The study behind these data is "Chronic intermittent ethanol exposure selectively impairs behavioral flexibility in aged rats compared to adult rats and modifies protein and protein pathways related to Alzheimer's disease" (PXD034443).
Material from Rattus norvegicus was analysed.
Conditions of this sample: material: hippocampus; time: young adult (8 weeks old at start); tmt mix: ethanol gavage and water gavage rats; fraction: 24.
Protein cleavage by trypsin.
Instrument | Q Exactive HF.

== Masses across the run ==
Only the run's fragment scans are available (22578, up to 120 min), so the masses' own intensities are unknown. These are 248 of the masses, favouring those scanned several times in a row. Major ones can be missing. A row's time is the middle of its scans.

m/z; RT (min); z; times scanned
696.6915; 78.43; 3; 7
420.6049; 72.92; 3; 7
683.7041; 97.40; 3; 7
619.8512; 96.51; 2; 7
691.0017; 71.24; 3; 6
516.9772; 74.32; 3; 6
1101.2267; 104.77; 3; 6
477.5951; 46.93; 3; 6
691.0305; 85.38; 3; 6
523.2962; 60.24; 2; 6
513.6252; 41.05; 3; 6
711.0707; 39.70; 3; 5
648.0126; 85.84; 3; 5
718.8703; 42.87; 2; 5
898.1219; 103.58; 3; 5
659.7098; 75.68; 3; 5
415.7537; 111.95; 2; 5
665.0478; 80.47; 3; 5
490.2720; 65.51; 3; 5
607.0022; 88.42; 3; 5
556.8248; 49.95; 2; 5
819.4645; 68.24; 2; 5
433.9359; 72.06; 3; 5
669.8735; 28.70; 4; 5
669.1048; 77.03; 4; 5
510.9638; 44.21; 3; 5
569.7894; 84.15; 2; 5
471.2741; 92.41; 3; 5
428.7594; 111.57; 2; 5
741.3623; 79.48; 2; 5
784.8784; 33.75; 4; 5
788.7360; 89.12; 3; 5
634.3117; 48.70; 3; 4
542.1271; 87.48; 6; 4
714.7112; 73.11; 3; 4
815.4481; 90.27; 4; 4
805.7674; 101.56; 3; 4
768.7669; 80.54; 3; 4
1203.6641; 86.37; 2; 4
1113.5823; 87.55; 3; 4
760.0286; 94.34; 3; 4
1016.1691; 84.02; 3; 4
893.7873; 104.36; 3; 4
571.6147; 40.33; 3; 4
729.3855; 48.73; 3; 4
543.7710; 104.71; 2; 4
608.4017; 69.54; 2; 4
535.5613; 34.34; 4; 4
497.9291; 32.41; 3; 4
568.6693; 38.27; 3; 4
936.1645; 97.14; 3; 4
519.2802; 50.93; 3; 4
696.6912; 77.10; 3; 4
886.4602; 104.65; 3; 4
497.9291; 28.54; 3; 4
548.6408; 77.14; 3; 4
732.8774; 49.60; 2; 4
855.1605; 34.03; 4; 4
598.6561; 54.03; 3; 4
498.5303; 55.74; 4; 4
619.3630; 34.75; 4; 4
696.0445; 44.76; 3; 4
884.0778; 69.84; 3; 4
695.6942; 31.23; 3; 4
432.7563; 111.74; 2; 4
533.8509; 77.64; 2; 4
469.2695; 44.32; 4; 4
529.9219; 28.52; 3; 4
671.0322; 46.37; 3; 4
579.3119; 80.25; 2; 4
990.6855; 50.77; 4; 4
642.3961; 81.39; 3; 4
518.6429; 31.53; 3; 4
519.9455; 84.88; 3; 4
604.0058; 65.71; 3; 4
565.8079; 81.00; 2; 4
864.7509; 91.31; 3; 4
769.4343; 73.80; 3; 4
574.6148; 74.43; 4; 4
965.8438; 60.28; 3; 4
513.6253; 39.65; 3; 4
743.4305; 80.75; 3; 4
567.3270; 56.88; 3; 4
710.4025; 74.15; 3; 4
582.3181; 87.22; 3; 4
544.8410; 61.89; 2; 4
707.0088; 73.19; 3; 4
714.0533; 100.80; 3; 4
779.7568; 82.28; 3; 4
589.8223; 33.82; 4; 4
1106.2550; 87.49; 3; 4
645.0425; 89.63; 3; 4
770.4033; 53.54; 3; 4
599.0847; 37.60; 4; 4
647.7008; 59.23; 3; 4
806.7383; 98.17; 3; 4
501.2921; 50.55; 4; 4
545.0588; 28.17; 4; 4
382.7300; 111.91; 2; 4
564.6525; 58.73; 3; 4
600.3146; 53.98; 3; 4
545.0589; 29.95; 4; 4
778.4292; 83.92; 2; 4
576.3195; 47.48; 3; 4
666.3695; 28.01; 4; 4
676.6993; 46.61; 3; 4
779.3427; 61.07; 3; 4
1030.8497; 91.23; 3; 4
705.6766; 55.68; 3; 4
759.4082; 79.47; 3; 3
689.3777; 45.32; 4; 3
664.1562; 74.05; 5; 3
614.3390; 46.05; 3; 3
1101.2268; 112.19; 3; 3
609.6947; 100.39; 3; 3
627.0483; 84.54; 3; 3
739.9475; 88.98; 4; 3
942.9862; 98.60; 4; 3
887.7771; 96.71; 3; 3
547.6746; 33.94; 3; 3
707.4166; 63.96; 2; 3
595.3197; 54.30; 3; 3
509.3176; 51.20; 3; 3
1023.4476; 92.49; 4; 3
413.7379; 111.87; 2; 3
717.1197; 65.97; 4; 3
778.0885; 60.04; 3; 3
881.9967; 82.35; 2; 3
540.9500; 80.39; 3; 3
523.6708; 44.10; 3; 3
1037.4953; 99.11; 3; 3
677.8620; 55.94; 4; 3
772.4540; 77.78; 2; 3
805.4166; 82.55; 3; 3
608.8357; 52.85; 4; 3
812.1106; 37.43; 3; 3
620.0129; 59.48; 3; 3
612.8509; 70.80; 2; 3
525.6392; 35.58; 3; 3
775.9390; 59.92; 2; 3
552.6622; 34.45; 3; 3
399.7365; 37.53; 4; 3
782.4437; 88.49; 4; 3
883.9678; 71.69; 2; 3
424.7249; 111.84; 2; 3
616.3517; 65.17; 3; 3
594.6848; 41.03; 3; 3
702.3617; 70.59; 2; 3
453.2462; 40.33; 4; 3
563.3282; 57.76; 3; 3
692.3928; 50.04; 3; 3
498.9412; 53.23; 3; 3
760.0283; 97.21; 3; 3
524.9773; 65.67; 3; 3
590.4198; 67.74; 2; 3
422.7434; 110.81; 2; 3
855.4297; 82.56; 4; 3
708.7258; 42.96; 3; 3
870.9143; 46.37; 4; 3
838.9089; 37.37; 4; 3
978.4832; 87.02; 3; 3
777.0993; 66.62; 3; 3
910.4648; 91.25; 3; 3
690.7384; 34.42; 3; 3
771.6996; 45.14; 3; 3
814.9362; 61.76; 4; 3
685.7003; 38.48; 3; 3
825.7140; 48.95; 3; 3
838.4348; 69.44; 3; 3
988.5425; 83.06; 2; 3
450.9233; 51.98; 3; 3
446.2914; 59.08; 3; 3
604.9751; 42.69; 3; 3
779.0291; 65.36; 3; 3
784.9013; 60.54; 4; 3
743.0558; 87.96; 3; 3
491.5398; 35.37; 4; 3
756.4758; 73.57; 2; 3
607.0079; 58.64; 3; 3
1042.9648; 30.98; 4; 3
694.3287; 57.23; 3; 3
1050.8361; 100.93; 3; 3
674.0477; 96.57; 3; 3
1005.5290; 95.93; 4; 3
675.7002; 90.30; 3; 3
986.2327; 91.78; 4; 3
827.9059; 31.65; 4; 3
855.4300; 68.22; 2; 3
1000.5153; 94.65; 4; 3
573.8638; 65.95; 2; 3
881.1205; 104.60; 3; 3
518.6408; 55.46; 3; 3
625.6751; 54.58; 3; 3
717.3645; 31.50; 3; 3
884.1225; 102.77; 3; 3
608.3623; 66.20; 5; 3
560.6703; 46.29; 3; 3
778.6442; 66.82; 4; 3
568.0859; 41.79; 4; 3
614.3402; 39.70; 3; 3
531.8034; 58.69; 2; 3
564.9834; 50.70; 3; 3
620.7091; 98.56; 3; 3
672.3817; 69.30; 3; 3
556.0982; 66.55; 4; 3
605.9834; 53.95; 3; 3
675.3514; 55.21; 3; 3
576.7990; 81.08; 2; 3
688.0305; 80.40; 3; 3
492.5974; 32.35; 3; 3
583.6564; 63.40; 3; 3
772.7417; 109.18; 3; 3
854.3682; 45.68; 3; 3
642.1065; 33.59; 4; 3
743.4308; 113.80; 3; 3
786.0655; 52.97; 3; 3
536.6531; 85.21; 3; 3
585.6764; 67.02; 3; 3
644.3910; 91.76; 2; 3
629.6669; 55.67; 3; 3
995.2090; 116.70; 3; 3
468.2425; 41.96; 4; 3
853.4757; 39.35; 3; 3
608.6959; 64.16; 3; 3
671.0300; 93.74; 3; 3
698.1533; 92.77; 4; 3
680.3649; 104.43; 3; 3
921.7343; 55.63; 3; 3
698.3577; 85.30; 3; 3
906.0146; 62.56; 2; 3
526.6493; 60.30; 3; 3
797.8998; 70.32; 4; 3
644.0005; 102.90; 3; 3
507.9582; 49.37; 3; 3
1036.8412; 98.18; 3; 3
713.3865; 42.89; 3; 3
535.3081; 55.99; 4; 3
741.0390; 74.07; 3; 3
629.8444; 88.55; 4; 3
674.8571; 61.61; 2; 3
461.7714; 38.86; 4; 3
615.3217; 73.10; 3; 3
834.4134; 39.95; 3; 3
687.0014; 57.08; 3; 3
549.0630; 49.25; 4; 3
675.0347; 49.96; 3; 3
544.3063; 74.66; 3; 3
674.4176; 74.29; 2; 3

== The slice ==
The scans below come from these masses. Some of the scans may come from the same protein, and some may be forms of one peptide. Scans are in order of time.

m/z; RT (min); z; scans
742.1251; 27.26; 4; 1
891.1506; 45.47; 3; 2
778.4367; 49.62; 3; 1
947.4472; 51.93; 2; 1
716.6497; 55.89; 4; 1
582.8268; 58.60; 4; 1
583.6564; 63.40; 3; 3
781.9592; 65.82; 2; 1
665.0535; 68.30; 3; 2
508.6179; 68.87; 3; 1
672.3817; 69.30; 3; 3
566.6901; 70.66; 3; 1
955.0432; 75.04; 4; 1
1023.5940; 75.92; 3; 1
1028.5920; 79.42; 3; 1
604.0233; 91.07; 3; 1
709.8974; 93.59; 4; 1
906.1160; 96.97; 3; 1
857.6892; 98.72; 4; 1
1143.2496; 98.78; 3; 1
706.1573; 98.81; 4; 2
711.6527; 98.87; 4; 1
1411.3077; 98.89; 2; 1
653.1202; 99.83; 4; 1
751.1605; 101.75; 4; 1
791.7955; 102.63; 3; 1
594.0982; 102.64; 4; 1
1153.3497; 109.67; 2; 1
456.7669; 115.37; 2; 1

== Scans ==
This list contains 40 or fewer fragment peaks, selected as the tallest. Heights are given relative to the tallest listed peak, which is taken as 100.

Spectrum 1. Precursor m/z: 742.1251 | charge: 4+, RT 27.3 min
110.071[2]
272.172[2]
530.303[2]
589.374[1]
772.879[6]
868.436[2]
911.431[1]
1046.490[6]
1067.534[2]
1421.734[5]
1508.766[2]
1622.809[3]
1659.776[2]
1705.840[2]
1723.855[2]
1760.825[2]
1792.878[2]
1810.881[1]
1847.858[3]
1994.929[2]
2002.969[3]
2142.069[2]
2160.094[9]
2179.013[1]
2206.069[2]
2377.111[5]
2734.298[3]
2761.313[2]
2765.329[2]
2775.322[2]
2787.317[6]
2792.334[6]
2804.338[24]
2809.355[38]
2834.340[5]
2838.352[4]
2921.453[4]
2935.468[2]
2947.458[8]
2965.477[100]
Proposed sequence: (+304.21)-QRPTSPFSTDSNTSAAQNQSQRPR
Probability: 99%
Annotation:
y2+: 272.172
b2+: 589.374
y14++: 772.879
y7-NH3+: 868.436
y19++: 1046.490
y9-NH3+: 1067.534
b10+: 1421.734
b11+: 1508.766
b12+: 1622.809
y15+: 1659.776
b13-H2O+: 1705.840
b13+: 1723.855
y16+: 1760.825
b14-H2O+: 1792.878
b14+: 1810.881
y17+: 1847.858
y18+: 1994.929
y20+: 2179.013
y22+: 2377.111
prec+: 2965.477

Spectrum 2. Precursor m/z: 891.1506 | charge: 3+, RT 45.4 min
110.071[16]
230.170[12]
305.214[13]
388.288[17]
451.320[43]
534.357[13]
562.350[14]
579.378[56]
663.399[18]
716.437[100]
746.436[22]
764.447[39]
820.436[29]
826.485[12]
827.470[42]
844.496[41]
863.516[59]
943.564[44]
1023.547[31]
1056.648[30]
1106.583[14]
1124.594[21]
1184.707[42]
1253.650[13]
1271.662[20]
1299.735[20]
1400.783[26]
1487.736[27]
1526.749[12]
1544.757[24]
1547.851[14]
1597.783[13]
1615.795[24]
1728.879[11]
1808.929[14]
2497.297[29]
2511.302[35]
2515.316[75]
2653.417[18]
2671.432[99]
Proposed sequence: (+304.21)-KTETVC(+57.02)TFTDGALVQHQK(+304.21)
Probability: 65%
Alternatives: K(+304.21)TETVC(+57.02)TFTDGALVQHQK(+304.21) (confidence 35%)
The fragments leave the site open.
Annotation, assuming the first:
imm. H: 110.071
intact tag: 305.214
y1+: 451.320
b2+: 534.357
y2-NH3+: 562.350
y2+: 579.378
b3+: 663.399
y3+: 716.437
b4-H2O+: 746.436
b4+: 764.447
y4-H2O+: 826.485
y4-NH3+: 827.470
y4+: 844.496
b5+: 863.516
y5+: 943.564
b6+: 1023.547
y6+: 1056.648
b7-H2O+: 1106.583
b7+: 1124.594
y8+: 1184.707
b8-H2O+: 1253.650
b8+: 1271.662
y9+: 1299.735
y10+: 1400.783
b10+: 1487.736
b11-H2O+: 1526.749
b11+: 1544.757
y11+: 1547.851
b12-H2O+: 1597.783
b12+: 1615.795
b13+: 1728.879
y13+: 1808.929
prec+: 2671.432

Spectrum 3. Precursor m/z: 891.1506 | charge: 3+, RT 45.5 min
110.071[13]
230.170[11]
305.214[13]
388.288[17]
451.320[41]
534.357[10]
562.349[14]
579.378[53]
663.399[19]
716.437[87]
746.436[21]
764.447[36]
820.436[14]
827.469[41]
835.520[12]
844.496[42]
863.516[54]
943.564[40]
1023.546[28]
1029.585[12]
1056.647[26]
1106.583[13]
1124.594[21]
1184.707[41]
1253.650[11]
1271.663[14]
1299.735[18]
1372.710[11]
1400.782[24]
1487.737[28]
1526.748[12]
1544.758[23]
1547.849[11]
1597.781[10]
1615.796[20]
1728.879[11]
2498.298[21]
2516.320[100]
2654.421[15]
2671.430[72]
Proposed sequence: (+304.21)-KTETVC(+57.02)TFTDGALVQHQK(+304.21)
Probability: 90%
Alternatives: K(+304.21)TETVC(+57.02)TFTDGALVQHQK(+304.21) (confidence 10%)
The fragments leave the site open.
Annotation, assuming the first:
imm. H: 110.071
intact tag: 305.214
y1+: 451.320
b2+: 534.357
y2-NH3+: 562.349
y2+: 579.378
b3+: 663.399
y3+: 716.437
b4-H2O+: 746.436
b4+: 764.447
y4-NH3+: 827.469
a5+: 835.520
y4+: 844.496
b5+: 863.516
y5+: 943.564
b6+: 1023.546
y6+: 1056.647
b7-H2O+: 1106.583
b7+: 1124.594
y8+: 1184.707
b8-H2O+: 1253.650
b8+: 1271.663
y9+: 1299.735
b9+: 1372.710
y10+: 1400.782
b10+: 1487.737
b11-H2O+: 1526.748
b11+: 1544.758
y11+: 1547.849
b12-H2O+: 1597.781
b12+: 1615.796
b13+: 1728.879
prec+: 2671.430

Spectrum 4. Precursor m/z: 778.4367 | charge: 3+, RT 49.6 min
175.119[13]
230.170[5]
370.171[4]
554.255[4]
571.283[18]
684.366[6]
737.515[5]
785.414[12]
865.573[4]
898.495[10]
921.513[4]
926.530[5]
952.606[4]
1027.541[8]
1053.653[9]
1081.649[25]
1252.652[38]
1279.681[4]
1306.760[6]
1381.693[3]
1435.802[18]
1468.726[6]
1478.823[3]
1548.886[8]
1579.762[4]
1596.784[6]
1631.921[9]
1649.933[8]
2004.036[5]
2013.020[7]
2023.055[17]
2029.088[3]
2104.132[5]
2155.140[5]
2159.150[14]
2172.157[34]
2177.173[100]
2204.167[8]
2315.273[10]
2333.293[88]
Proposed sequence: (+304.21)-K(+304.21)QSEPQEITLPSPDR
Probability: 99%
Annotation:
y1+: 175.119
y3-NH3+: 370.171
y5-NH3+: 554.255
y5+: 571.283
y6+: 684.366
b1+: 737.515
y7+: 785.414
b2+: 865.573
y8+: 898.495
b3+: 952.606
y9+: 1027.541
a4+: 1053.653
b4+: 1081.649
y11+: 1252.652
b6+: 1306.760
y12+: 1381.693
b7+: 1435.802
y13+: 1468.726
b8+: 1548.886
y14-NH3+: 1579.762
y14+: 1596.784
b9-H2O+: 1631.921
b9+: 1649.933
prec+: 2333.293

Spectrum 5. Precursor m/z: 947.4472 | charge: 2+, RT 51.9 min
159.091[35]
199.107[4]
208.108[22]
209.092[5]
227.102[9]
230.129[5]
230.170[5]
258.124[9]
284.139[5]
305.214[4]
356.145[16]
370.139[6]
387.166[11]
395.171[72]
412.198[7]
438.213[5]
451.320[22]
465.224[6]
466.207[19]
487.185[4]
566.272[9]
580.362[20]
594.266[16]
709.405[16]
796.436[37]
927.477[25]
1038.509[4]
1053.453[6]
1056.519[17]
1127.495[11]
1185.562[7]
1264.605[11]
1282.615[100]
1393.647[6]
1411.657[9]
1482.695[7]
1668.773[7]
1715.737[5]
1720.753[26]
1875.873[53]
Proposed sequence: QPWAEPEEMSEEK(+304.21)
Probability: 99%
Annotation:
imm. W: 159.091
int. EP-CO: 199.107
b2-H2O+: 208.108
b2-NH3+: 209.092
int. EP: 227.102
int. WA-CO: 230.129
int. WA: 258.124
int. PW: 284.139
intact tag: 305.214
int. EPE: 356.145
int. WAE: 387.166
b3-NH3+: 395.171
b3+: 412.198
y1+: 451.320
b4-H2O+: 465.224
b4-NH3+: 466.207
int. PEEM: 487.185
y2+: 580.362
b5-H2O+: 594.266
y3+: 709.405
y4+: 796.436
y5+: 927.477
y6-H2O+: 1038.509
y6+: 1056.519
y7+: 1185.562
y8-H2O+: 1264.605
y8+: 1282.615
y9-H2O+: 1393.647
y9+: 1411.657
y10+: 1482.695
y11+: 1668.773

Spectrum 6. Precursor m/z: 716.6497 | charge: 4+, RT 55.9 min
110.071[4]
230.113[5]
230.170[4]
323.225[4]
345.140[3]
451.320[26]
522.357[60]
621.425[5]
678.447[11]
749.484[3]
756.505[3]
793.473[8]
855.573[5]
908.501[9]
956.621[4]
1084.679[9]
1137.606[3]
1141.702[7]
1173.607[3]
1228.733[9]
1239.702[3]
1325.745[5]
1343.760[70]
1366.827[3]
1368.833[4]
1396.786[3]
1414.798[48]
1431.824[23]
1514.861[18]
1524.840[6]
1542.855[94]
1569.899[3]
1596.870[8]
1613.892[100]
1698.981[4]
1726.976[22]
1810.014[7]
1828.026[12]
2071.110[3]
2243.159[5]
Proposed sequence: (+304.21)-RVPVVTQGSDAQALTQDDGVAK(+304.21)
Probability: 99%
Annotation:
int. TQ: 230.113
int. TQD: 345.140
y1+: 451.320
y2+: 522.357
y3+: 621.425
y4+: 678.447
b4+: 756.505
y5+: 793.473
b5+: 855.573
y6+: 908.501
b6+: 956.621
b7+: 1084.679
y8+: 1137.606
b8+: 1141.702
b9+: 1228.733
b10-H2O+: 1325.745
b10+: 1343.760
b11-H2O+: 1396.786
b11+: 1414.798
a12+: 1514.861
b12-H2O+: 1524.840
b12+: 1542.855
b13-NH3+: 1596.870
b13+: 1613.892
a14+: 1698.981
b14+: 1726.976
b15-H2O+: 1810.014
b15+: 1828.026
b17+: 2071.110
b19+: 2243.159

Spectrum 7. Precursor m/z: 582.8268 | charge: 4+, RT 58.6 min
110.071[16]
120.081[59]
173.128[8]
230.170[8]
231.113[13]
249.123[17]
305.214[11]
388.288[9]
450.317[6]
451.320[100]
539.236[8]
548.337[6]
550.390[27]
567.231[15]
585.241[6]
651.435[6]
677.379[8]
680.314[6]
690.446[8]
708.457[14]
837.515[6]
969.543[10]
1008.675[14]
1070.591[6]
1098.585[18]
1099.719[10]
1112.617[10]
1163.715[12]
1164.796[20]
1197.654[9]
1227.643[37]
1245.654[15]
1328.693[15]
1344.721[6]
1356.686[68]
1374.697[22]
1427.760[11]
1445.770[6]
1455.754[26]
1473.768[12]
Proposed sequence: EFGGGHIK(+304.21)DEVFGTVK(+304.21)
Probability: 99%
Annotation:
imm. H: 110.071
imm. F: 120.081
a2+: 249.123
intact tag: 305.214
y1+: 451.320
int. K(+304.21)D: 548.337
y2+: 550.390
b6-H2O+: 567.231
b6+: 585.241
y3+: 651.435
int. K(+304.21)DE: 677.379
b7-H2O+: 680.314
y4-H2O+: 690.446
y4+: 708.457
y5-H2O+: 837.515
b8-H2O+: 1112.617
b9-H2O+: 1227.643
b9+: 1245.654
b10-H2O+: 1356.686
b10+: 1374.697
a11+: 1445.770
b11-H2O+: 1455.754
b11+: 1473.768

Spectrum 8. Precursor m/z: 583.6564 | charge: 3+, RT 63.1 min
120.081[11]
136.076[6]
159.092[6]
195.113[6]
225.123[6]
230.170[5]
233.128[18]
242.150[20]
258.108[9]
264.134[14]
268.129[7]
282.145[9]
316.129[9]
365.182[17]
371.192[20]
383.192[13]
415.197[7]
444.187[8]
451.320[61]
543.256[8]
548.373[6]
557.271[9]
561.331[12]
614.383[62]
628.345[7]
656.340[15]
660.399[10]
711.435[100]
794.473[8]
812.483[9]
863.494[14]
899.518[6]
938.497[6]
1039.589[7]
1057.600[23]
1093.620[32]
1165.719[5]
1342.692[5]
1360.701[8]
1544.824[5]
Proposed sequence: IQEWVPPSTPYK(+304.21)
Probability: 99%
Annotation:
imm. Y: 136.076
imm. W: 159.092
int. PP: 195.113
b2-NH3+: 225.123
b2+: 242.150
int. QE: 258.108
int. PPS-H2O: 264.134
int. PPS: 282.145
int. EW: 316.129
b3+: 371.192
int. PPST: 383.192
int. EWV: 415.197
int. QEW: 444.187
y1+: 451.320
int. QEWV: 543.256
b4+: 557.271
y2+: 614.383
a5+: 628.345
b5+: 656.340
y3+: 711.435
y4-H2O+: 794.473
y4+: 812.483
y5+: 899.518
y7+: 1093.620

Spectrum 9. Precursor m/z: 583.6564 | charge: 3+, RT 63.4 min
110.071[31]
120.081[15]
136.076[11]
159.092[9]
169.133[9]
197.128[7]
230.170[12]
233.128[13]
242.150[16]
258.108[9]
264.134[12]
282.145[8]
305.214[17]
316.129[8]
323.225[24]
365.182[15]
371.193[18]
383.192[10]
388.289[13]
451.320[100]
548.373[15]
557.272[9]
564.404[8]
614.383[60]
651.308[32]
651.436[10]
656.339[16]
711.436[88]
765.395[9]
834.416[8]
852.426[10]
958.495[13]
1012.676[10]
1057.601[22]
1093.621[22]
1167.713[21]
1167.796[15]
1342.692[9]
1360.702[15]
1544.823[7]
The same precursor as scan 8 and at about the same time. Recurring here: scan 8's b2+, b3+, b4+, b5+, y1+, y2+, y3+ and y7+.
Proposed sequence: IQEWVPPSTPYK(+304.21)
Probability: 99%
Annotation:
imm. Y: 136.076
imm. W: 159.092
int. VP-CO: 169.133
int. VP: 197.128
b2+: 242.150
int. QE: 258.108
int. PPS-H2O: 264.134
int. PPS: 282.145
intact tag: 305.214
int. EW: 316.129
b3+: 371.193
int. PPST: 383.192
y1+: 451.320
b4+: 557.272
y2+: 614.383
b5+: 656.339
y3+: 711.436
y7+: 1093.621

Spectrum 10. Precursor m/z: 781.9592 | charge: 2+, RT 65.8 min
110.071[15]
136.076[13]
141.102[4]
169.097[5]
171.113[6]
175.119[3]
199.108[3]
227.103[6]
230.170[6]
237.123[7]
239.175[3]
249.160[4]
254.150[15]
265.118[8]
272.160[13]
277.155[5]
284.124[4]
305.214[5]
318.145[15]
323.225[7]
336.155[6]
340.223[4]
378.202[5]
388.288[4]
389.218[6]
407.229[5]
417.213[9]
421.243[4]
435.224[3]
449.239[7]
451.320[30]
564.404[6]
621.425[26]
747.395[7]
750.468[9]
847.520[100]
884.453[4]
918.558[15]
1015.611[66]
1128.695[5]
Proposed sequence: VATYLPAPEGLK(+304.21)
Probability: 99%
Annotation:
imm. Y: 136.076
int. PA-CO: 141.102
int. PA: 169.097
b2+: 171.113
int. PE-CO: 199.108
int. PE: 227.103
int. TY-CO: 237.123
int. YL-CO: 249.160
b3-H2O+: 254.150
int. TY: 265.118
b3+: 272.160
int. YL: 277.155
int. PEG: 284.124
intact tag: 305.214
int. ATY-H2O: 318.145
int. ATY: 336.155
int. TYL: 378.202
a4+: 407.229
b4-H2O+: 417.213
b4+: 435.224
int. ATYL: 449.239
y1+: 451.320
y2+: 564.404
y3+: 621.425
y4+: 750.468
y5+: 847.520
y6+: 918.558
y7+: 1015.611
y8+: 1128.695

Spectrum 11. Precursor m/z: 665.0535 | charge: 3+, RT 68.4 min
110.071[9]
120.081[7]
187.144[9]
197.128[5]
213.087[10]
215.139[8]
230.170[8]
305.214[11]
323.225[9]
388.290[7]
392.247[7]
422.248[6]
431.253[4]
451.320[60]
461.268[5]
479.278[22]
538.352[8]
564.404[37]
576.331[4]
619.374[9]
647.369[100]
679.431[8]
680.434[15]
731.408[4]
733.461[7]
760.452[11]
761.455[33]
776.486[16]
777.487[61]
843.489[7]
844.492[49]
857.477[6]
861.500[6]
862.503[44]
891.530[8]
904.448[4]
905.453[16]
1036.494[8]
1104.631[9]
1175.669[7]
Proposed sequence: (+304.21)-SSPAITLENPDIK(+304.21)
Probability: 99%
Annotation:
int. IT-CO: 187.144
int. IT-H2O: 197.128
int. PD: 213.087
int. IT: 215.139
intact tag: 305.214
b1+: 392.247
y1+: 451.320
b2-H2O+: 461.268
b2+: 479.278
y2+: 564.404
b3+: 576.331
a4+: 619.374
b4+: 647.369
y3+: 679.431
b5+: 760.452
y4+: 776.486
b6-H2O+: 843.489
b6+: 861.500

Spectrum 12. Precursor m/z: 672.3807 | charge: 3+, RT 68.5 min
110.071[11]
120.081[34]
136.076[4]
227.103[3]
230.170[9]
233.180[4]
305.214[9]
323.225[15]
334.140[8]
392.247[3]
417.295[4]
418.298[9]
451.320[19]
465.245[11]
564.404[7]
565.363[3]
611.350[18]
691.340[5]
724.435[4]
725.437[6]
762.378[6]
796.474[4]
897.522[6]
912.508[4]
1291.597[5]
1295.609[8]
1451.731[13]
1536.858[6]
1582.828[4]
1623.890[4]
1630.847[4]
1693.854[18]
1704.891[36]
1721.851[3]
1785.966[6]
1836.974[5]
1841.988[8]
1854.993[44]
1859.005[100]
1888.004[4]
Proposed sequence: unknown

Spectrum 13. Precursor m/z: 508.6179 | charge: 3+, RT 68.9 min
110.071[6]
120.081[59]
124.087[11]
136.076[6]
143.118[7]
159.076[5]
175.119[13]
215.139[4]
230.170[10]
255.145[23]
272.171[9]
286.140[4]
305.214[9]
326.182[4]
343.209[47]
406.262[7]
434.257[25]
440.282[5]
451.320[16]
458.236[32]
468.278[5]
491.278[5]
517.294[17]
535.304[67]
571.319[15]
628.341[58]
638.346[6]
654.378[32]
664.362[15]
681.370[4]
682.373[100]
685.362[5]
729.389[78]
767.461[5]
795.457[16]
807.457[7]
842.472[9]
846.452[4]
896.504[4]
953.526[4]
Proposed sequence: (+304.21)-ETFITGLDAPR
Probability: 99%
Annotation:
imm. F: 120.081
int. TG: 159.076
y1+: 175.119
int. IT: 215.139
y2-NH3+: 255.145
y2+: 272.171
int. GLD: 286.140
intact tag: 305.214
y3-NH3+: 326.182
y3+: 343.209
a1+: 406.262
b1+: 434.257
y4+: 458.236
b2-H2O+: 517.294
b2+: 535.304
y5+: 571.319
y6+: 628.341
a3+: 654.378
b3-H2O+: 664.362
b3+: 682.373
y7+: 729.389
a4+: 767.461
b4+: 795.457
y8+: 842.472
b5+: 896.504
b6+: 953.526

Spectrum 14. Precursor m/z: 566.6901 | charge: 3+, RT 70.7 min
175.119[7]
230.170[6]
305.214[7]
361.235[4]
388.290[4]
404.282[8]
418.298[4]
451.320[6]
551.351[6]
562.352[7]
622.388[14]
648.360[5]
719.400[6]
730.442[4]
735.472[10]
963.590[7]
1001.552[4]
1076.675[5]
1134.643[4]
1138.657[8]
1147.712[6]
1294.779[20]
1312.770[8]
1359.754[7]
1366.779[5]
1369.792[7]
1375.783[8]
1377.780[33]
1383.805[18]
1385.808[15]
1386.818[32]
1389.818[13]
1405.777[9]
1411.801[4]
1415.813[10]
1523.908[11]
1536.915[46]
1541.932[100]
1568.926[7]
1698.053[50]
Proposed sequence: (+304.21)-VFAILENK(+304.21)R
Probability: 99%
Annotation:
y1+: 175.119
intact tag: 305.214
y3++: 361.235
b1+: 404.282
b2+: 551.351
b3+: 622.388
b4+: 735.472
y5+: 963.590
y6+: 1076.675
y7+: 1147.712
y8+: 1294.779
prec+: 1698.053

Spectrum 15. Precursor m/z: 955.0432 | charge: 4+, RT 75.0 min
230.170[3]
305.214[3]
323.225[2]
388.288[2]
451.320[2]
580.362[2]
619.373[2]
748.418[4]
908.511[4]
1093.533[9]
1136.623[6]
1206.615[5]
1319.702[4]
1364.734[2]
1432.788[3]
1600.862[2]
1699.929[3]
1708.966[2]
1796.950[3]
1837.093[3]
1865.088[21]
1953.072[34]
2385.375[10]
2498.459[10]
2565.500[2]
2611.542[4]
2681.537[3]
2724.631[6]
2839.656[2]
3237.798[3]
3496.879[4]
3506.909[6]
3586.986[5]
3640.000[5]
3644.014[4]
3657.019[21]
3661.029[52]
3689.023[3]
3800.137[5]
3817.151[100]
Proposed sequence: (+304.21)-SQVETEDLILK(+304.21)PGVVHVIDIDRGDEK(+304.21)
Probability: 99%
Annotation:
intact tag: 305.214
y1+: 451.320
y2+: 580.362
b3+: 619.373
b4+: 748.418
y5+: 908.511
b7+: 1093.533
y7+: 1136.623
b8+: 1206.615
b9+: 1319.702
y9+: 1364.734
b10+: 1432.788
y11+: 1600.862
y12+: 1699.929
a11+: 1837.093
b11+: 1865.088
y15+: 1953.072
y16+: 2385.375
y17+: 2498.459
y18+: 2611.542
b19+: 2681.537
y19+: 2724.631
y20+: 2839.656
b24+: 3237.798
prec+: 3817.151

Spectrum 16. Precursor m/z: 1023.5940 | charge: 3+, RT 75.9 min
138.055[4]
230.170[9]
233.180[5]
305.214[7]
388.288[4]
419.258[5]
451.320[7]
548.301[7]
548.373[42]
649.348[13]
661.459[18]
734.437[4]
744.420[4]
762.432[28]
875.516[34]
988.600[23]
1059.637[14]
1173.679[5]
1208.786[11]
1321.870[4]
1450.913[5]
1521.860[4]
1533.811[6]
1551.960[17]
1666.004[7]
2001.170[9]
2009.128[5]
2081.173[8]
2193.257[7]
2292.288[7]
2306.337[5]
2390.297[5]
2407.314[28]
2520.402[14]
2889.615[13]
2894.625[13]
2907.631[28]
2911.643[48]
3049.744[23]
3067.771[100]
Proposed sequence: (+304.21)-NETIILANTENTELK(+304.21)DLPK(+304.21)
Probability: 99%
Annotation:
intact tag: 305.214
b1+: 419.258
y1+: 451.320
b2+: 548.301
y2+: 548.373
b3+: 649.348
y3+: 661.459
a4+: 734.437
b4-H2O+: 744.420
b4+: 762.432
b5+: 875.516
b6+: 988.600
b7+: 1059.637
b8+: 1173.679
y5+: 1208.786
y6+: 1321.870
y7+: 1450.913
y8+: 1551.960
y9+: 1666.004
y13+: 2081.173
b16-H2O+: 2390.297

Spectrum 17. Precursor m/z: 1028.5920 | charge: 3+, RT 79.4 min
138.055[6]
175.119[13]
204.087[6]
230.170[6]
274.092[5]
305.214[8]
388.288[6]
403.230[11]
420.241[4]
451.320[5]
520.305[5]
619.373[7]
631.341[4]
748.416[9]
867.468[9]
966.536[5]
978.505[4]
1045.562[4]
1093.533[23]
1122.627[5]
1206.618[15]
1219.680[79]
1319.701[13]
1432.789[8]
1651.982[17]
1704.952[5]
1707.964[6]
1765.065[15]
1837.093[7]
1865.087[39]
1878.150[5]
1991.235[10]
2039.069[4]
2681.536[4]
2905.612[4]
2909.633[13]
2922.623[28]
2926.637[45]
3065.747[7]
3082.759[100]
Against scan 15, the neutral mass is about 733.39 Da lighter. Recurring here: that scan's b3+, b4+, b7+, b8+, b9+, b10+, b11+ and b19+. Shifted by that mass: scan 15's y5+ to 175.119 (y1+ here), y7+ to 403.230 (y3+ here), y9+ to 631.341 (y5+ here), y11+ to 867.468 (y7+ here), y12+ to 966.536 (y8+ here).
Proposed sequence: (+304.21)-SQVETEDLILK(+304.21)PGVVHVIDIDR
Probability: 99%
Annotation:
y1+: 175.119
intact tag: 305.214
y3+: 403.230
b2+: 520.305
b3+: 619.373
y5+: 631.341
b4+: 748.416
y7+: 867.468
y8+: 966.536
b6+: 978.505
b7+: 1093.533
y10+: 1122.627
b8+: 1206.618
y11+: 1219.680
b9+: 1319.701
b10+: 1432.789
y12+: 1651.982
y13+: 1765.065
a11+: 1837.093
b11+: 1865.087
y14+: 1878.150
y15+: 1991.235
b19+: 2681.536
b21+: 2909.633

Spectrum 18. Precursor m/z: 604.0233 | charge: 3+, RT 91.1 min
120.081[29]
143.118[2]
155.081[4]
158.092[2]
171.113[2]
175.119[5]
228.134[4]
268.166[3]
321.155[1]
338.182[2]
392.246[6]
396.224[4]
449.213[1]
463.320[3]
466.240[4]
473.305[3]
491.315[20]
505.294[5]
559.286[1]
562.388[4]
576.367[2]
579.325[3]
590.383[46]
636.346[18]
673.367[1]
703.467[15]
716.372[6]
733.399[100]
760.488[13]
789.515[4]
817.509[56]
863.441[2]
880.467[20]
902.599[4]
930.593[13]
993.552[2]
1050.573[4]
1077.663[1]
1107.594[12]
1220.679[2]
Proposed sequence: (+304.21)-SVVIGGLFPGIQYR
Probability: 99%
Annotation:
imm. F: 120.081
int. IG-CO: 143.118
int. PG: 155.081
y1-NH3+: 158.092
int. IG: 171.113
y1+: 175.119
int. IGG: 228.134
int. PGI: 268.166
y2-NH3+: 321.155
y2+: 338.182
b1+: 392.246
int. PGIQ: 396.224
y3-NH3+: 449.213
a2+: 463.320
y3+: 466.240
b2-H2O+: 473.305
b2+: 491.315
int. PGIQY: 559.286
a3+: 562.388
y4+: 579.325
b3+: 590.383
y5+: 636.346
b4+: 703.467
y6-NH3+: 716.372
y6+: 733.399
b5+: 760.488
a6+: 789.515
b6+: 817.509
y7-NH3+: 863.441
y7+: 880.467
a7+: 902.599
b7+: 930.593
y8+: 993.552
y9+: 1050.573
b8+: 1077.663
y10+: 1107.594
y11+: 1220.679

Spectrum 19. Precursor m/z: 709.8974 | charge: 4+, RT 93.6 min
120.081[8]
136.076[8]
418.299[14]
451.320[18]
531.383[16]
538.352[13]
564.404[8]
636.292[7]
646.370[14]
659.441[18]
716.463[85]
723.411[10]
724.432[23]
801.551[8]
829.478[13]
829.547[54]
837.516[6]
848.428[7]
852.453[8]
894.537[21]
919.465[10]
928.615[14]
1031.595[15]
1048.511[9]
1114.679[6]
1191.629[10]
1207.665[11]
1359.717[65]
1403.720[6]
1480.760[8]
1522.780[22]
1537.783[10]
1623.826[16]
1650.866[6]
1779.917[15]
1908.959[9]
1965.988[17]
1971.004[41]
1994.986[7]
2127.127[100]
Proposed sequence: (+304.21)-ILQGLVEGVTYPAC(+57.02)HGIWSK(+304.21)
Probability: 99%
Annotation:
imm. Y: 136.076
b1+: 418.299
y1+: 451.320
b2+: 531.383
y2+: 538.352
int. PAC(+57.02)HGI: 636.292
b3+: 659.441
b4+: 716.463
y3+: 724.432
a5+: 801.551
b5+: 829.547
y4+: 837.516
y5+: 894.537
b6+: 928.615
y6+: 1031.595
b8+: 1114.679
y7+: 1191.629
y9+: 1359.717
y10+: 1522.780
y11+: 1623.826
y13+: 1779.917
y14+: 1908.959
Another precursor seems to contribute: (+304.21)-RFDEILEASDGIMVAR, 3+, precursor 709.38. Ions: y6+ 646.370, b3+ 723.411, y8+ 848.428, b4+ 852.453, y9+ 919.465, y10+ 1048.511, b7+ 1207.665, y13+ 1403.720, b10+ 1480.760, b11+ 1537.783, b12+ 1650.866

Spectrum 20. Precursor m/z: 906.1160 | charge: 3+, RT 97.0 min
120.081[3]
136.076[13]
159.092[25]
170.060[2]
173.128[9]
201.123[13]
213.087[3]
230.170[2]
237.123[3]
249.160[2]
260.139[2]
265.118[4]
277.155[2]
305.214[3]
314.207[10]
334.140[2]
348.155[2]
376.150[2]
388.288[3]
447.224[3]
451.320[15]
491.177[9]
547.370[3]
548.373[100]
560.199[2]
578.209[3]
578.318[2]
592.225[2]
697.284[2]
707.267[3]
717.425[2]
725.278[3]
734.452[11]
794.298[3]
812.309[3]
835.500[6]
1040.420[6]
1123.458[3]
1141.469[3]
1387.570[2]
Proposed sequence: SLIYTPDYDSFSLDTYTWPK(+304.21)
Probability: 90%
Annotation:
imm. F: 120.081
imm. Y: 136.076
imm. W: 159.092
a2+: 173.128
b2+: 201.123
int. PD: 213.087
int. YT-CO: 237.123
int. IY-CO: 249.160
int. YT: 265.118
int. IY: 277.155
intact tag: 305.214
b3+: 314.207
int. PDY: 376.150
y1+: 451.320
int. PDYD: 491.177
y2+: 548.373
int. PDYDS: 578.209
b5+: 578.318
y3-NH3+: 717.425
int. PDYDSF: 725.278
y3+: 734.452
y4+: 835.500

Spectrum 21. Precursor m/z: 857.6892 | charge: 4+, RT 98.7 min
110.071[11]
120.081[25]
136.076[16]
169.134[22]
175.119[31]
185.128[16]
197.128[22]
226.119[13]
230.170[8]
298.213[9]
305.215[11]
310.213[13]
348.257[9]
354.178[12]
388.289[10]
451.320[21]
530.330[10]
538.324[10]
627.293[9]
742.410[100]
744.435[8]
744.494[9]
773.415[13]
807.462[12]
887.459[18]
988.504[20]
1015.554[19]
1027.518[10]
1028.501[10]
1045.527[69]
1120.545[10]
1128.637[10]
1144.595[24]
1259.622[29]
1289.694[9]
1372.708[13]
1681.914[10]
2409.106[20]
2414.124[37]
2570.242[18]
Proposed sequence: LALYTAC(+57.02)GGVNPQQC(+57.02)LPVLLDVGTNNEELLR
Probability: 90%
Annotation:
imm. Y: 136.076
int. PV-CO: 169.134
y1+: 175.119
b2+: 185.128
int. PV: 197.128
int. PQ: 226.119
b3+: 298.213
int. LPV: 310.213
int. PQQ: 354.178
y4+: 530.330
int. PVLLD: 538.324
int. PQQC(+57.02)L: 627.293
y6+: 773.415
y7+: 887.459
y8+: 988.504
y9-H2O+: 1027.518
y9-NH3+: 1028.501
y9+: 1045.527
b11+: 1120.545
y10+: 1144.595
y11+: 1259.622
y12+: 1372.708
y15+: 1681.914

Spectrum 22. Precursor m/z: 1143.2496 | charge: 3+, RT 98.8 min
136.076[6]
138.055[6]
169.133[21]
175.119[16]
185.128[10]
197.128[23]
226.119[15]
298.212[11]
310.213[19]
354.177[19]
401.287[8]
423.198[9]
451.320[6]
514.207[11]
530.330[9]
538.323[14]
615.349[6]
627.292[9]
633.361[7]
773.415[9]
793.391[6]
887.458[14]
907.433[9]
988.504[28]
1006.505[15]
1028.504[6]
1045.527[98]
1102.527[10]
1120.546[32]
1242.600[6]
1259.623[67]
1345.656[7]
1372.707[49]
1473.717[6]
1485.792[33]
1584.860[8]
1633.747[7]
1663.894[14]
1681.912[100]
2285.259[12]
The same neutral mass as scan 21, at another charge and at about the same time. The peaks in common include scan 21's y4+, y6+, y7+, y8+, y9+, y11+, y12+ and y15+.
Proposed sequence: LALYTAC(+57.02)GGVNPQQC(+57.02)LPVLLDVGTNNEELLR
Probability: 99%
Annotation:
imm. Y: 136.076
int. PV-CO: 169.133
y1+: 175.119
b2+: 185.128
int. PV: 197.128
int. PQ: 226.119
b3+: 298.212
int. LPV: 310.213
int. PQQ: 354.177
y3+: 401.287
int. PQQC(+57.02): 514.207
y4+: 530.330
int. PVLLD: 538.323
b6-H2O+: 615.349
int. PQQC(+57.02)L: 627.292
b6+: 633.361
y6+: 773.415
b7+: 793.391
y7+: 887.458
b9+: 907.433
y8+: 988.504
b10+: 1006.505
y9-NH3+: 1028.504
y9+: 1045.527
b11-H2O+: 1102.527
b11+: 1120.546
y11-NH3+: 1242.600
y11+: 1259.623
b13+: 1345.656
y12+: 1372.707
b14+: 1473.717
y13+: 1485.792
y14+: 1584.860
b15+: 1633.747
y15-H2O+: 1663.894
y15+: 1681.912

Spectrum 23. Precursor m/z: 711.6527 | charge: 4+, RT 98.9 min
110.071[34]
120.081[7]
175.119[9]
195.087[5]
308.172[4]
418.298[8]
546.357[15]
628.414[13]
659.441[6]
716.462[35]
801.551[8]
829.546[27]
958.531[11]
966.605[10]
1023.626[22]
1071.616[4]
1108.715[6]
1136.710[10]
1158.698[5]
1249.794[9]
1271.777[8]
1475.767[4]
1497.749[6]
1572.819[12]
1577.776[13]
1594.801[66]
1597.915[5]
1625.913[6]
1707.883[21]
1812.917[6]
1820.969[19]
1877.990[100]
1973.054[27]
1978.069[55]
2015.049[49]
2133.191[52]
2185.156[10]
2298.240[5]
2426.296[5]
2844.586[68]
Proposed sequence: not identified

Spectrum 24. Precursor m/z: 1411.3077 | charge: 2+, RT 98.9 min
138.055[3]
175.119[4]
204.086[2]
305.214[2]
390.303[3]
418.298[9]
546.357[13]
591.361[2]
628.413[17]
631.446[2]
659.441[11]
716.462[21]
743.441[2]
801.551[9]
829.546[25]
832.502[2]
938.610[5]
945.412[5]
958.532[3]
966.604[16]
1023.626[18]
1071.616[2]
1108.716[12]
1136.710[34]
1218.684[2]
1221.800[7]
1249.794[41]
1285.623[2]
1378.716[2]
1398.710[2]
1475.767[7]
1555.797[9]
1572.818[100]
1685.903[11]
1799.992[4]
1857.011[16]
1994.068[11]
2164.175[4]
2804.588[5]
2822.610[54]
Proposed sequence: (+304.21)-LQLGIHGLIPPC(+57.02)FLSQDVQLLR
Probability: 99%
Annotation:
y1+: 175.119
intact tag: 305.214
a1+: 390.303
b1+: 418.298
b2+: 546.357
y5+: 628.413
a3+: 631.446
b3+: 659.441
b4+: 716.462
y6+: 743.441
a5+: 801.551
b5+: 829.546
a6+: 938.610
y8+: 958.532
b6+: 966.604
b7+: 1023.626
y9+: 1071.616
a8+: 1108.716
b8+: 1136.710
y10+: 1218.684
a9+: 1221.800
b9+: 1249.794
y11+: 1378.716
y12+: 1475.767
y13-NH3+: 1555.797
y13+: 1572.818
y14+: 1685.903

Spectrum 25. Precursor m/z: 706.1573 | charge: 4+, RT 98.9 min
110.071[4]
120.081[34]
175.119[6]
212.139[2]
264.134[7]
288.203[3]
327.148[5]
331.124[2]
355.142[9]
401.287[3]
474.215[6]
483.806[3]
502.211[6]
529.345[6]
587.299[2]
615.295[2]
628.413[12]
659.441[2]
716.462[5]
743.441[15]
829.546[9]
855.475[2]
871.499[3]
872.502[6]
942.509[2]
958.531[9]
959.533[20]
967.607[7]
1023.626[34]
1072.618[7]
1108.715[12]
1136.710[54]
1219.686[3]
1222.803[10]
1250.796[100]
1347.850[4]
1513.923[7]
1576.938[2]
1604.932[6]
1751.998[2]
Same neutral mass as scan 24, at another charge and at about the same time. Recurring here: scan 24's b4+, b5+, b7+, b8+, y1+, y5+, y6+ and y8+.
Proposed sequence: (+304.21)-LQLGIHGLIPPC(+57.02)FLSQDVQLLR
Probability: 99%
Annotation:
imm. H: 110.071
imm. F: 120.081
y1+: 175.119
y2+: 288.203
int. SQD: 331.124
int. PPC(+57.02): 355.142
y3+: 401.287
b6++: 483.806
int. PPC(+57.02)F: 502.211
y4+: 529.345
int. PPC(+57.02)FL: 615.295
y5+: 628.413
b3+: 659.441
b4+: 716.462
y6+: 743.441
b5+: 829.546
y7+: 871.499
y8+: 958.531
b7+: 1023.626
a8+: 1108.715
b8+: 1136.710

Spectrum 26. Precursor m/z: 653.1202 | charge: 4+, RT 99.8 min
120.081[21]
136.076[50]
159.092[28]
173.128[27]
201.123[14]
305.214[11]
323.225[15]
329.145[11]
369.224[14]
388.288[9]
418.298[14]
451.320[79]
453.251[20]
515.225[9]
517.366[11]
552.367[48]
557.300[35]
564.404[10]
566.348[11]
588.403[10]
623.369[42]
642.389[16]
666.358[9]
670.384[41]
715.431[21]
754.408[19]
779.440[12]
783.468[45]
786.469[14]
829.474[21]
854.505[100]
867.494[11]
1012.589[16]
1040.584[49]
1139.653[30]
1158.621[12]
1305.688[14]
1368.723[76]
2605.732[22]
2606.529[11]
Proposed sequence: (+304.21)-HDIIAWVNDIVSLNYTK(+304.21)
Probability: 99%
Annotation:
imm. Y: 136.076
imm. W: 159.092
int. SL-CO: 173.128
int. SL: 201.123
intact tag: 305.214
int. VND: 329.145
y1+: 451.320
int. WVND: 515.225
y2+: 552.367
b2+: 557.300
a3+: 642.389
b3+: 670.384
y3+: 715.431
b4+: 783.468
y4+: 829.474
b5+: 854.505
a6+: 1012.589
b6+: 1040.584
b7+: 1139.653
b9+: 1368.723

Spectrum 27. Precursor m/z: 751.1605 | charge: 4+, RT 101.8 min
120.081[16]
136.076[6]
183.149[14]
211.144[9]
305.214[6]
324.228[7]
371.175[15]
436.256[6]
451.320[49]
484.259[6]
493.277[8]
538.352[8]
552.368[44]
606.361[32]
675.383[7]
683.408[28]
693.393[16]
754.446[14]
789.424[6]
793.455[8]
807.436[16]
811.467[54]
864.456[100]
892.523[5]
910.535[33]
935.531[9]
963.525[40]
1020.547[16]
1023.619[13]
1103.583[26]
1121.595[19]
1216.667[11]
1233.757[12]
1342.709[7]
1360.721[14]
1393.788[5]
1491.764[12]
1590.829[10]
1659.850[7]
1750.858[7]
Proposed sequence: (+304.21)-MGISNGVGTLSGMVC(+57.02)PIIVGAMTK(+304.21)
Probability: 98%
Annotation:
int. PI-CO: 183.149
int. PI: 211.144
intact tag: 305.214
int. PII: 324.228
int. C(+57.02)PI: 371.175
b1+: 436.256
y1+: 451.320
int. C(+57.02)PII: 484.259
b2+: 493.277
y2+: 552.368
b3+: 606.361
b4-H2O+: 675.383
y3+: 683.408
b4+: 693.393
y4+: 754.446
b5-H2O+: 789.424
y5-H2O+: 793.455
b5+: 807.436
y5+: 811.467
b6+: 864.456
y6-H2O+: 892.523
y6+: 910.535
a7+: 935.531
b7+: 963.525
b8+: 1020.547
y7+: 1023.619
b9-H2O+: 1103.583
b9+: 1121.595
b10-H2O+: 1216.667
y9+: 1233.757
b12-H2O+: 1360.721
y10+: 1393.788
b13-H2O+: 1491.764
b14-H2O+: 1590.829
b15-H2O+: 1750.858

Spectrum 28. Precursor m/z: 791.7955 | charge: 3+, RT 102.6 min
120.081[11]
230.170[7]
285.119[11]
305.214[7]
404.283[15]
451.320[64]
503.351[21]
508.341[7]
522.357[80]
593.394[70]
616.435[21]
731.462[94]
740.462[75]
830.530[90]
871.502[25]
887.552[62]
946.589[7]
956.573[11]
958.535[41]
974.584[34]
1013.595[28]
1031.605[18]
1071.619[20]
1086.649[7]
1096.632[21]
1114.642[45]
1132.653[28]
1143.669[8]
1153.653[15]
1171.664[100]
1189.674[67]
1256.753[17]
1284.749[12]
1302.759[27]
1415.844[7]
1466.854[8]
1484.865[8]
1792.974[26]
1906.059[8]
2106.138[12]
Proposed sequence: (+304.21)-VVLDVGSGTGILSMFAAK(+304.21)
Probability: 99%
Annotation:
imm. F: 120.081
intact tag: 305.214
b1+: 404.283
y1+: 451.320
b2+: 503.351
y2+: 522.357
y3+: 593.394
b3+: 616.435
b4+: 731.462
y4+: 740.462
b5+: 830.530
y5+: 871.502
b6+: 887.552
a7+: 946.589
b7-H2O+: 956.573
y6+: 958.535
b7+: 974.584
b8-H2O+: 1013.595
b8+: 1031.605
y7+: 1071.619
b9-H2O+: 1114.642
b9+: 1132.653
b10-H2O+: 1171.664
b10+: 1189.674
b11-H2O+: 1284.749
b11+: 1302.759
b12+: 1415.844
b13-H2O+: 1484.865

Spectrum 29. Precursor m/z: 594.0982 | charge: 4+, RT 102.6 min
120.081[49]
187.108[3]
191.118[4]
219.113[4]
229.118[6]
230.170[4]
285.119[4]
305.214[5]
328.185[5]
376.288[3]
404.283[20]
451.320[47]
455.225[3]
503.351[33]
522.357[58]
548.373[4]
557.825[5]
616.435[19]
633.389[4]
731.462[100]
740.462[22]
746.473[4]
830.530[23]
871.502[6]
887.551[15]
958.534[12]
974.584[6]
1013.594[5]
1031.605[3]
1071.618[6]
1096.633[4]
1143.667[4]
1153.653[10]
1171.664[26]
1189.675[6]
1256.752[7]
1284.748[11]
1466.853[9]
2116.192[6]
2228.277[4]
Same neutral mass as scan 28, in a different charge state and at about the same time. The peaks in common include scan 28's b8+, b10+, y1+, y2+, y4+, y5+, y6+ and y7+.
Proposed sequence: (+304.21)-VVLDVGSGTGILSMFAAK(+304.21)
Probability: 99%
Annotation:
imm. F: 120.081
int. FA-CO: 191.118
int. FA: 219.113
int. LD: 229.118
intact tag: 305.214
int. VLD: 328.185
a1+: 376.288
b1+: 404.283
y1+: 451.320
b2+: 503.351
y2+: 522.357
b3+: 616.435
b4+: 731.462
y4+: 740.462
b5+: 830.530
y5+: 871.502
b6+: 887.551
y6+: 958.534
b7+: 974.584
b8-H2O+: 1013.594
b8+: 1031.605
y7+: 1071.618
b10-H2O+: 1171.664
b10+: 1189.675
b11-H2O+: 1284.748

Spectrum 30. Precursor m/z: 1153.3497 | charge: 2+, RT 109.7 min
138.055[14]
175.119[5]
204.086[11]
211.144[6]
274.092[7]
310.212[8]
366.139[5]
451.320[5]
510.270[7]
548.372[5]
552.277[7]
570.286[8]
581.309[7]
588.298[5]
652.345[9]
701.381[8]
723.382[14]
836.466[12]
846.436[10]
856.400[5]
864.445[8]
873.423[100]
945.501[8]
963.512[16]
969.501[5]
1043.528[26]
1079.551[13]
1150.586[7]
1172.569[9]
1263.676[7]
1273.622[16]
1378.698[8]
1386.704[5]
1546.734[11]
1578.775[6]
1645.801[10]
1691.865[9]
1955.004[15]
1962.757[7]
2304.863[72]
Proposed sequence: no reliable match

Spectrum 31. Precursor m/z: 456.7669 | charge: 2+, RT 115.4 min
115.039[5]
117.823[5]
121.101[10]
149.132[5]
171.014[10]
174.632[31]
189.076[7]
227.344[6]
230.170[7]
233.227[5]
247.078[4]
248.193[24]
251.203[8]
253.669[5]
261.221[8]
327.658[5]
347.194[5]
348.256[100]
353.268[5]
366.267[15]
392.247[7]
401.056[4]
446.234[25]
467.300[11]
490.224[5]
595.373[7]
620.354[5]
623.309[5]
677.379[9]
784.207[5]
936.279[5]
Proposed sequence: unidentified

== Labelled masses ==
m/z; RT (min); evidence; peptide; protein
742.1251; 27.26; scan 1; (+304.21)-QRPTSPFSTDSNTSAAQNQSQRPR; Robo2
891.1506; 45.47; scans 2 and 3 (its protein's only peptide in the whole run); (+304.21)-KTETVC(+57.02)TFTDGALVQHQK(+304.21) (site uncertain); Fabp5 (rests on one peptide)
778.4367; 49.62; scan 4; (+304.21)-K(+304.21)QSEPQEITLPSPDR; Tnc
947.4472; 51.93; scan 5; QPWAEPEEMSEEK(+304.21); Slc17a7
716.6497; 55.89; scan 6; (+304.21)-RVPVVTQGSDAQALTQDDGVAK(+304.21); C3
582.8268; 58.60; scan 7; EFGGGHIK(+304.21)DEVFGTVK(+304.21); Twf1
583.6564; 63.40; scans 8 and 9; IQEWVPPSTPYK(+304.21); Ndufa12
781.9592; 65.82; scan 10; VATYLPAPEGLK(+304.21); Tnc
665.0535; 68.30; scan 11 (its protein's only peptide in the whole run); (+304.21)-SSPAITLENPDIK(+304.21); Cyb5r3 (rests on one peptide)
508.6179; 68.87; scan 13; (+304.21)-ETFITGLDAPR; Tnc
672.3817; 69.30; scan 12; unlabelled; -
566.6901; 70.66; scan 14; (+304.21)-VFAILENK(+304.21)R; Tnc
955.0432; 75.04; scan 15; (+304.21)-SQVETEDLILK(+304.21)PGVVHVIDIDRGDEK(+304.21); Aqp4
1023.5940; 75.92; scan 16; (+304.21)-NETIILANTENTELK(+304.21)DLPK(+304.21); Twf1
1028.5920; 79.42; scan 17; (+304.21)-SQVETEDLILK(+304.21)PGVVHVIDIDR; Aqp4
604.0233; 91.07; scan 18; (+304.21)-SVVIGGLFPGIQYR; Robo2
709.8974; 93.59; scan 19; (+304.21)-ILQGLVEGVTYPAC(+57.02)HGIWSK(+304.21); Slc17a7 (or a close relative)
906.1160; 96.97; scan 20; SLIYTPDYDSFSLDTYTWPK(+304.21); Me3
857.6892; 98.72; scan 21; LALYTAC(+57.02)GGVNPQQC(+57.02)LPVLLDVGTNNEELLR; Me3
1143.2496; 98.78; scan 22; LALYTAC(+57.02)GGVNPQQC(+57.02)LPVLLDVGTNNEELLR; Me3
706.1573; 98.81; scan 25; (+304.21)-LQLGIHGLIPPC(+57.02)FLSQDVQLLR; Me3
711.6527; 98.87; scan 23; unlabelled; -
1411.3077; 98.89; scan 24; (+304.21)-LQLGIHGLIPPC(+57.02)FLSQDVQLLR; Me3
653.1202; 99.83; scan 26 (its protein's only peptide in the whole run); (+304.21)-HDIIAWVNDIVSLNYTK(+304.21); Mapre2 (rests on one peptide)
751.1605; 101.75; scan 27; (+304.21)-MGISNGVGTLSGMVC(+57.02)PIIVGAMTK(+304.21); Slc17a7 (or a close relative)
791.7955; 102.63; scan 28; (+304.21)-VVLDVGSGTGILSMFAAK(+304.21); a variant or close relative of Prmt1
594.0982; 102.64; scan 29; (+304.21)-VVLDVGSGTGILSMFAAK(+304.21); a variant or close relative of Prmt1
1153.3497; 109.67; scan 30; unlabelled; -
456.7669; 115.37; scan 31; unlabelled; -

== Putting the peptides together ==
- Scans 1 and 18: 2 peptides of Roundabout guidance receptor 2 (Robo2, F1M950). These scans cover residues 802-815 and 1327-1350 of its 1533 residues.
- Scans 4, 10, 13 and 14: 4 peptides of Tenascin (Tnc, A0A8I6ARC1). These scans cover residues 692-700, 708-719, 887-897 and 1660-1674 of its 2202 residues.
- Scans 5, 19 and 27: 3 peptides of Vesicular glutamate transporter 1 (Slc17a7, Q62634). These scans cover residues 177-196, 438-461 and 495-507 of its 560 residues. 2 of the peptides could also come from a close relative.
- Scans 7 and 16: 2 peptides of Twinfilin-1 (Twf1, Q5RJR2). These scans cover residues 111-126 and 209-227 of its 350 residues.
- Scans 15 and 17: 2 peptides of Aquaporin-4 (Aqp4, P47863). These scans cover residues 285-310 of its 323 residues.
- Scans 20, 21, 22, 24 and 25: 3 peptides of Malic enzyme (Me3, A0A0G2K4C6). These scans cover residues 71-92, 263-293 and 631-650 of its 658 residues.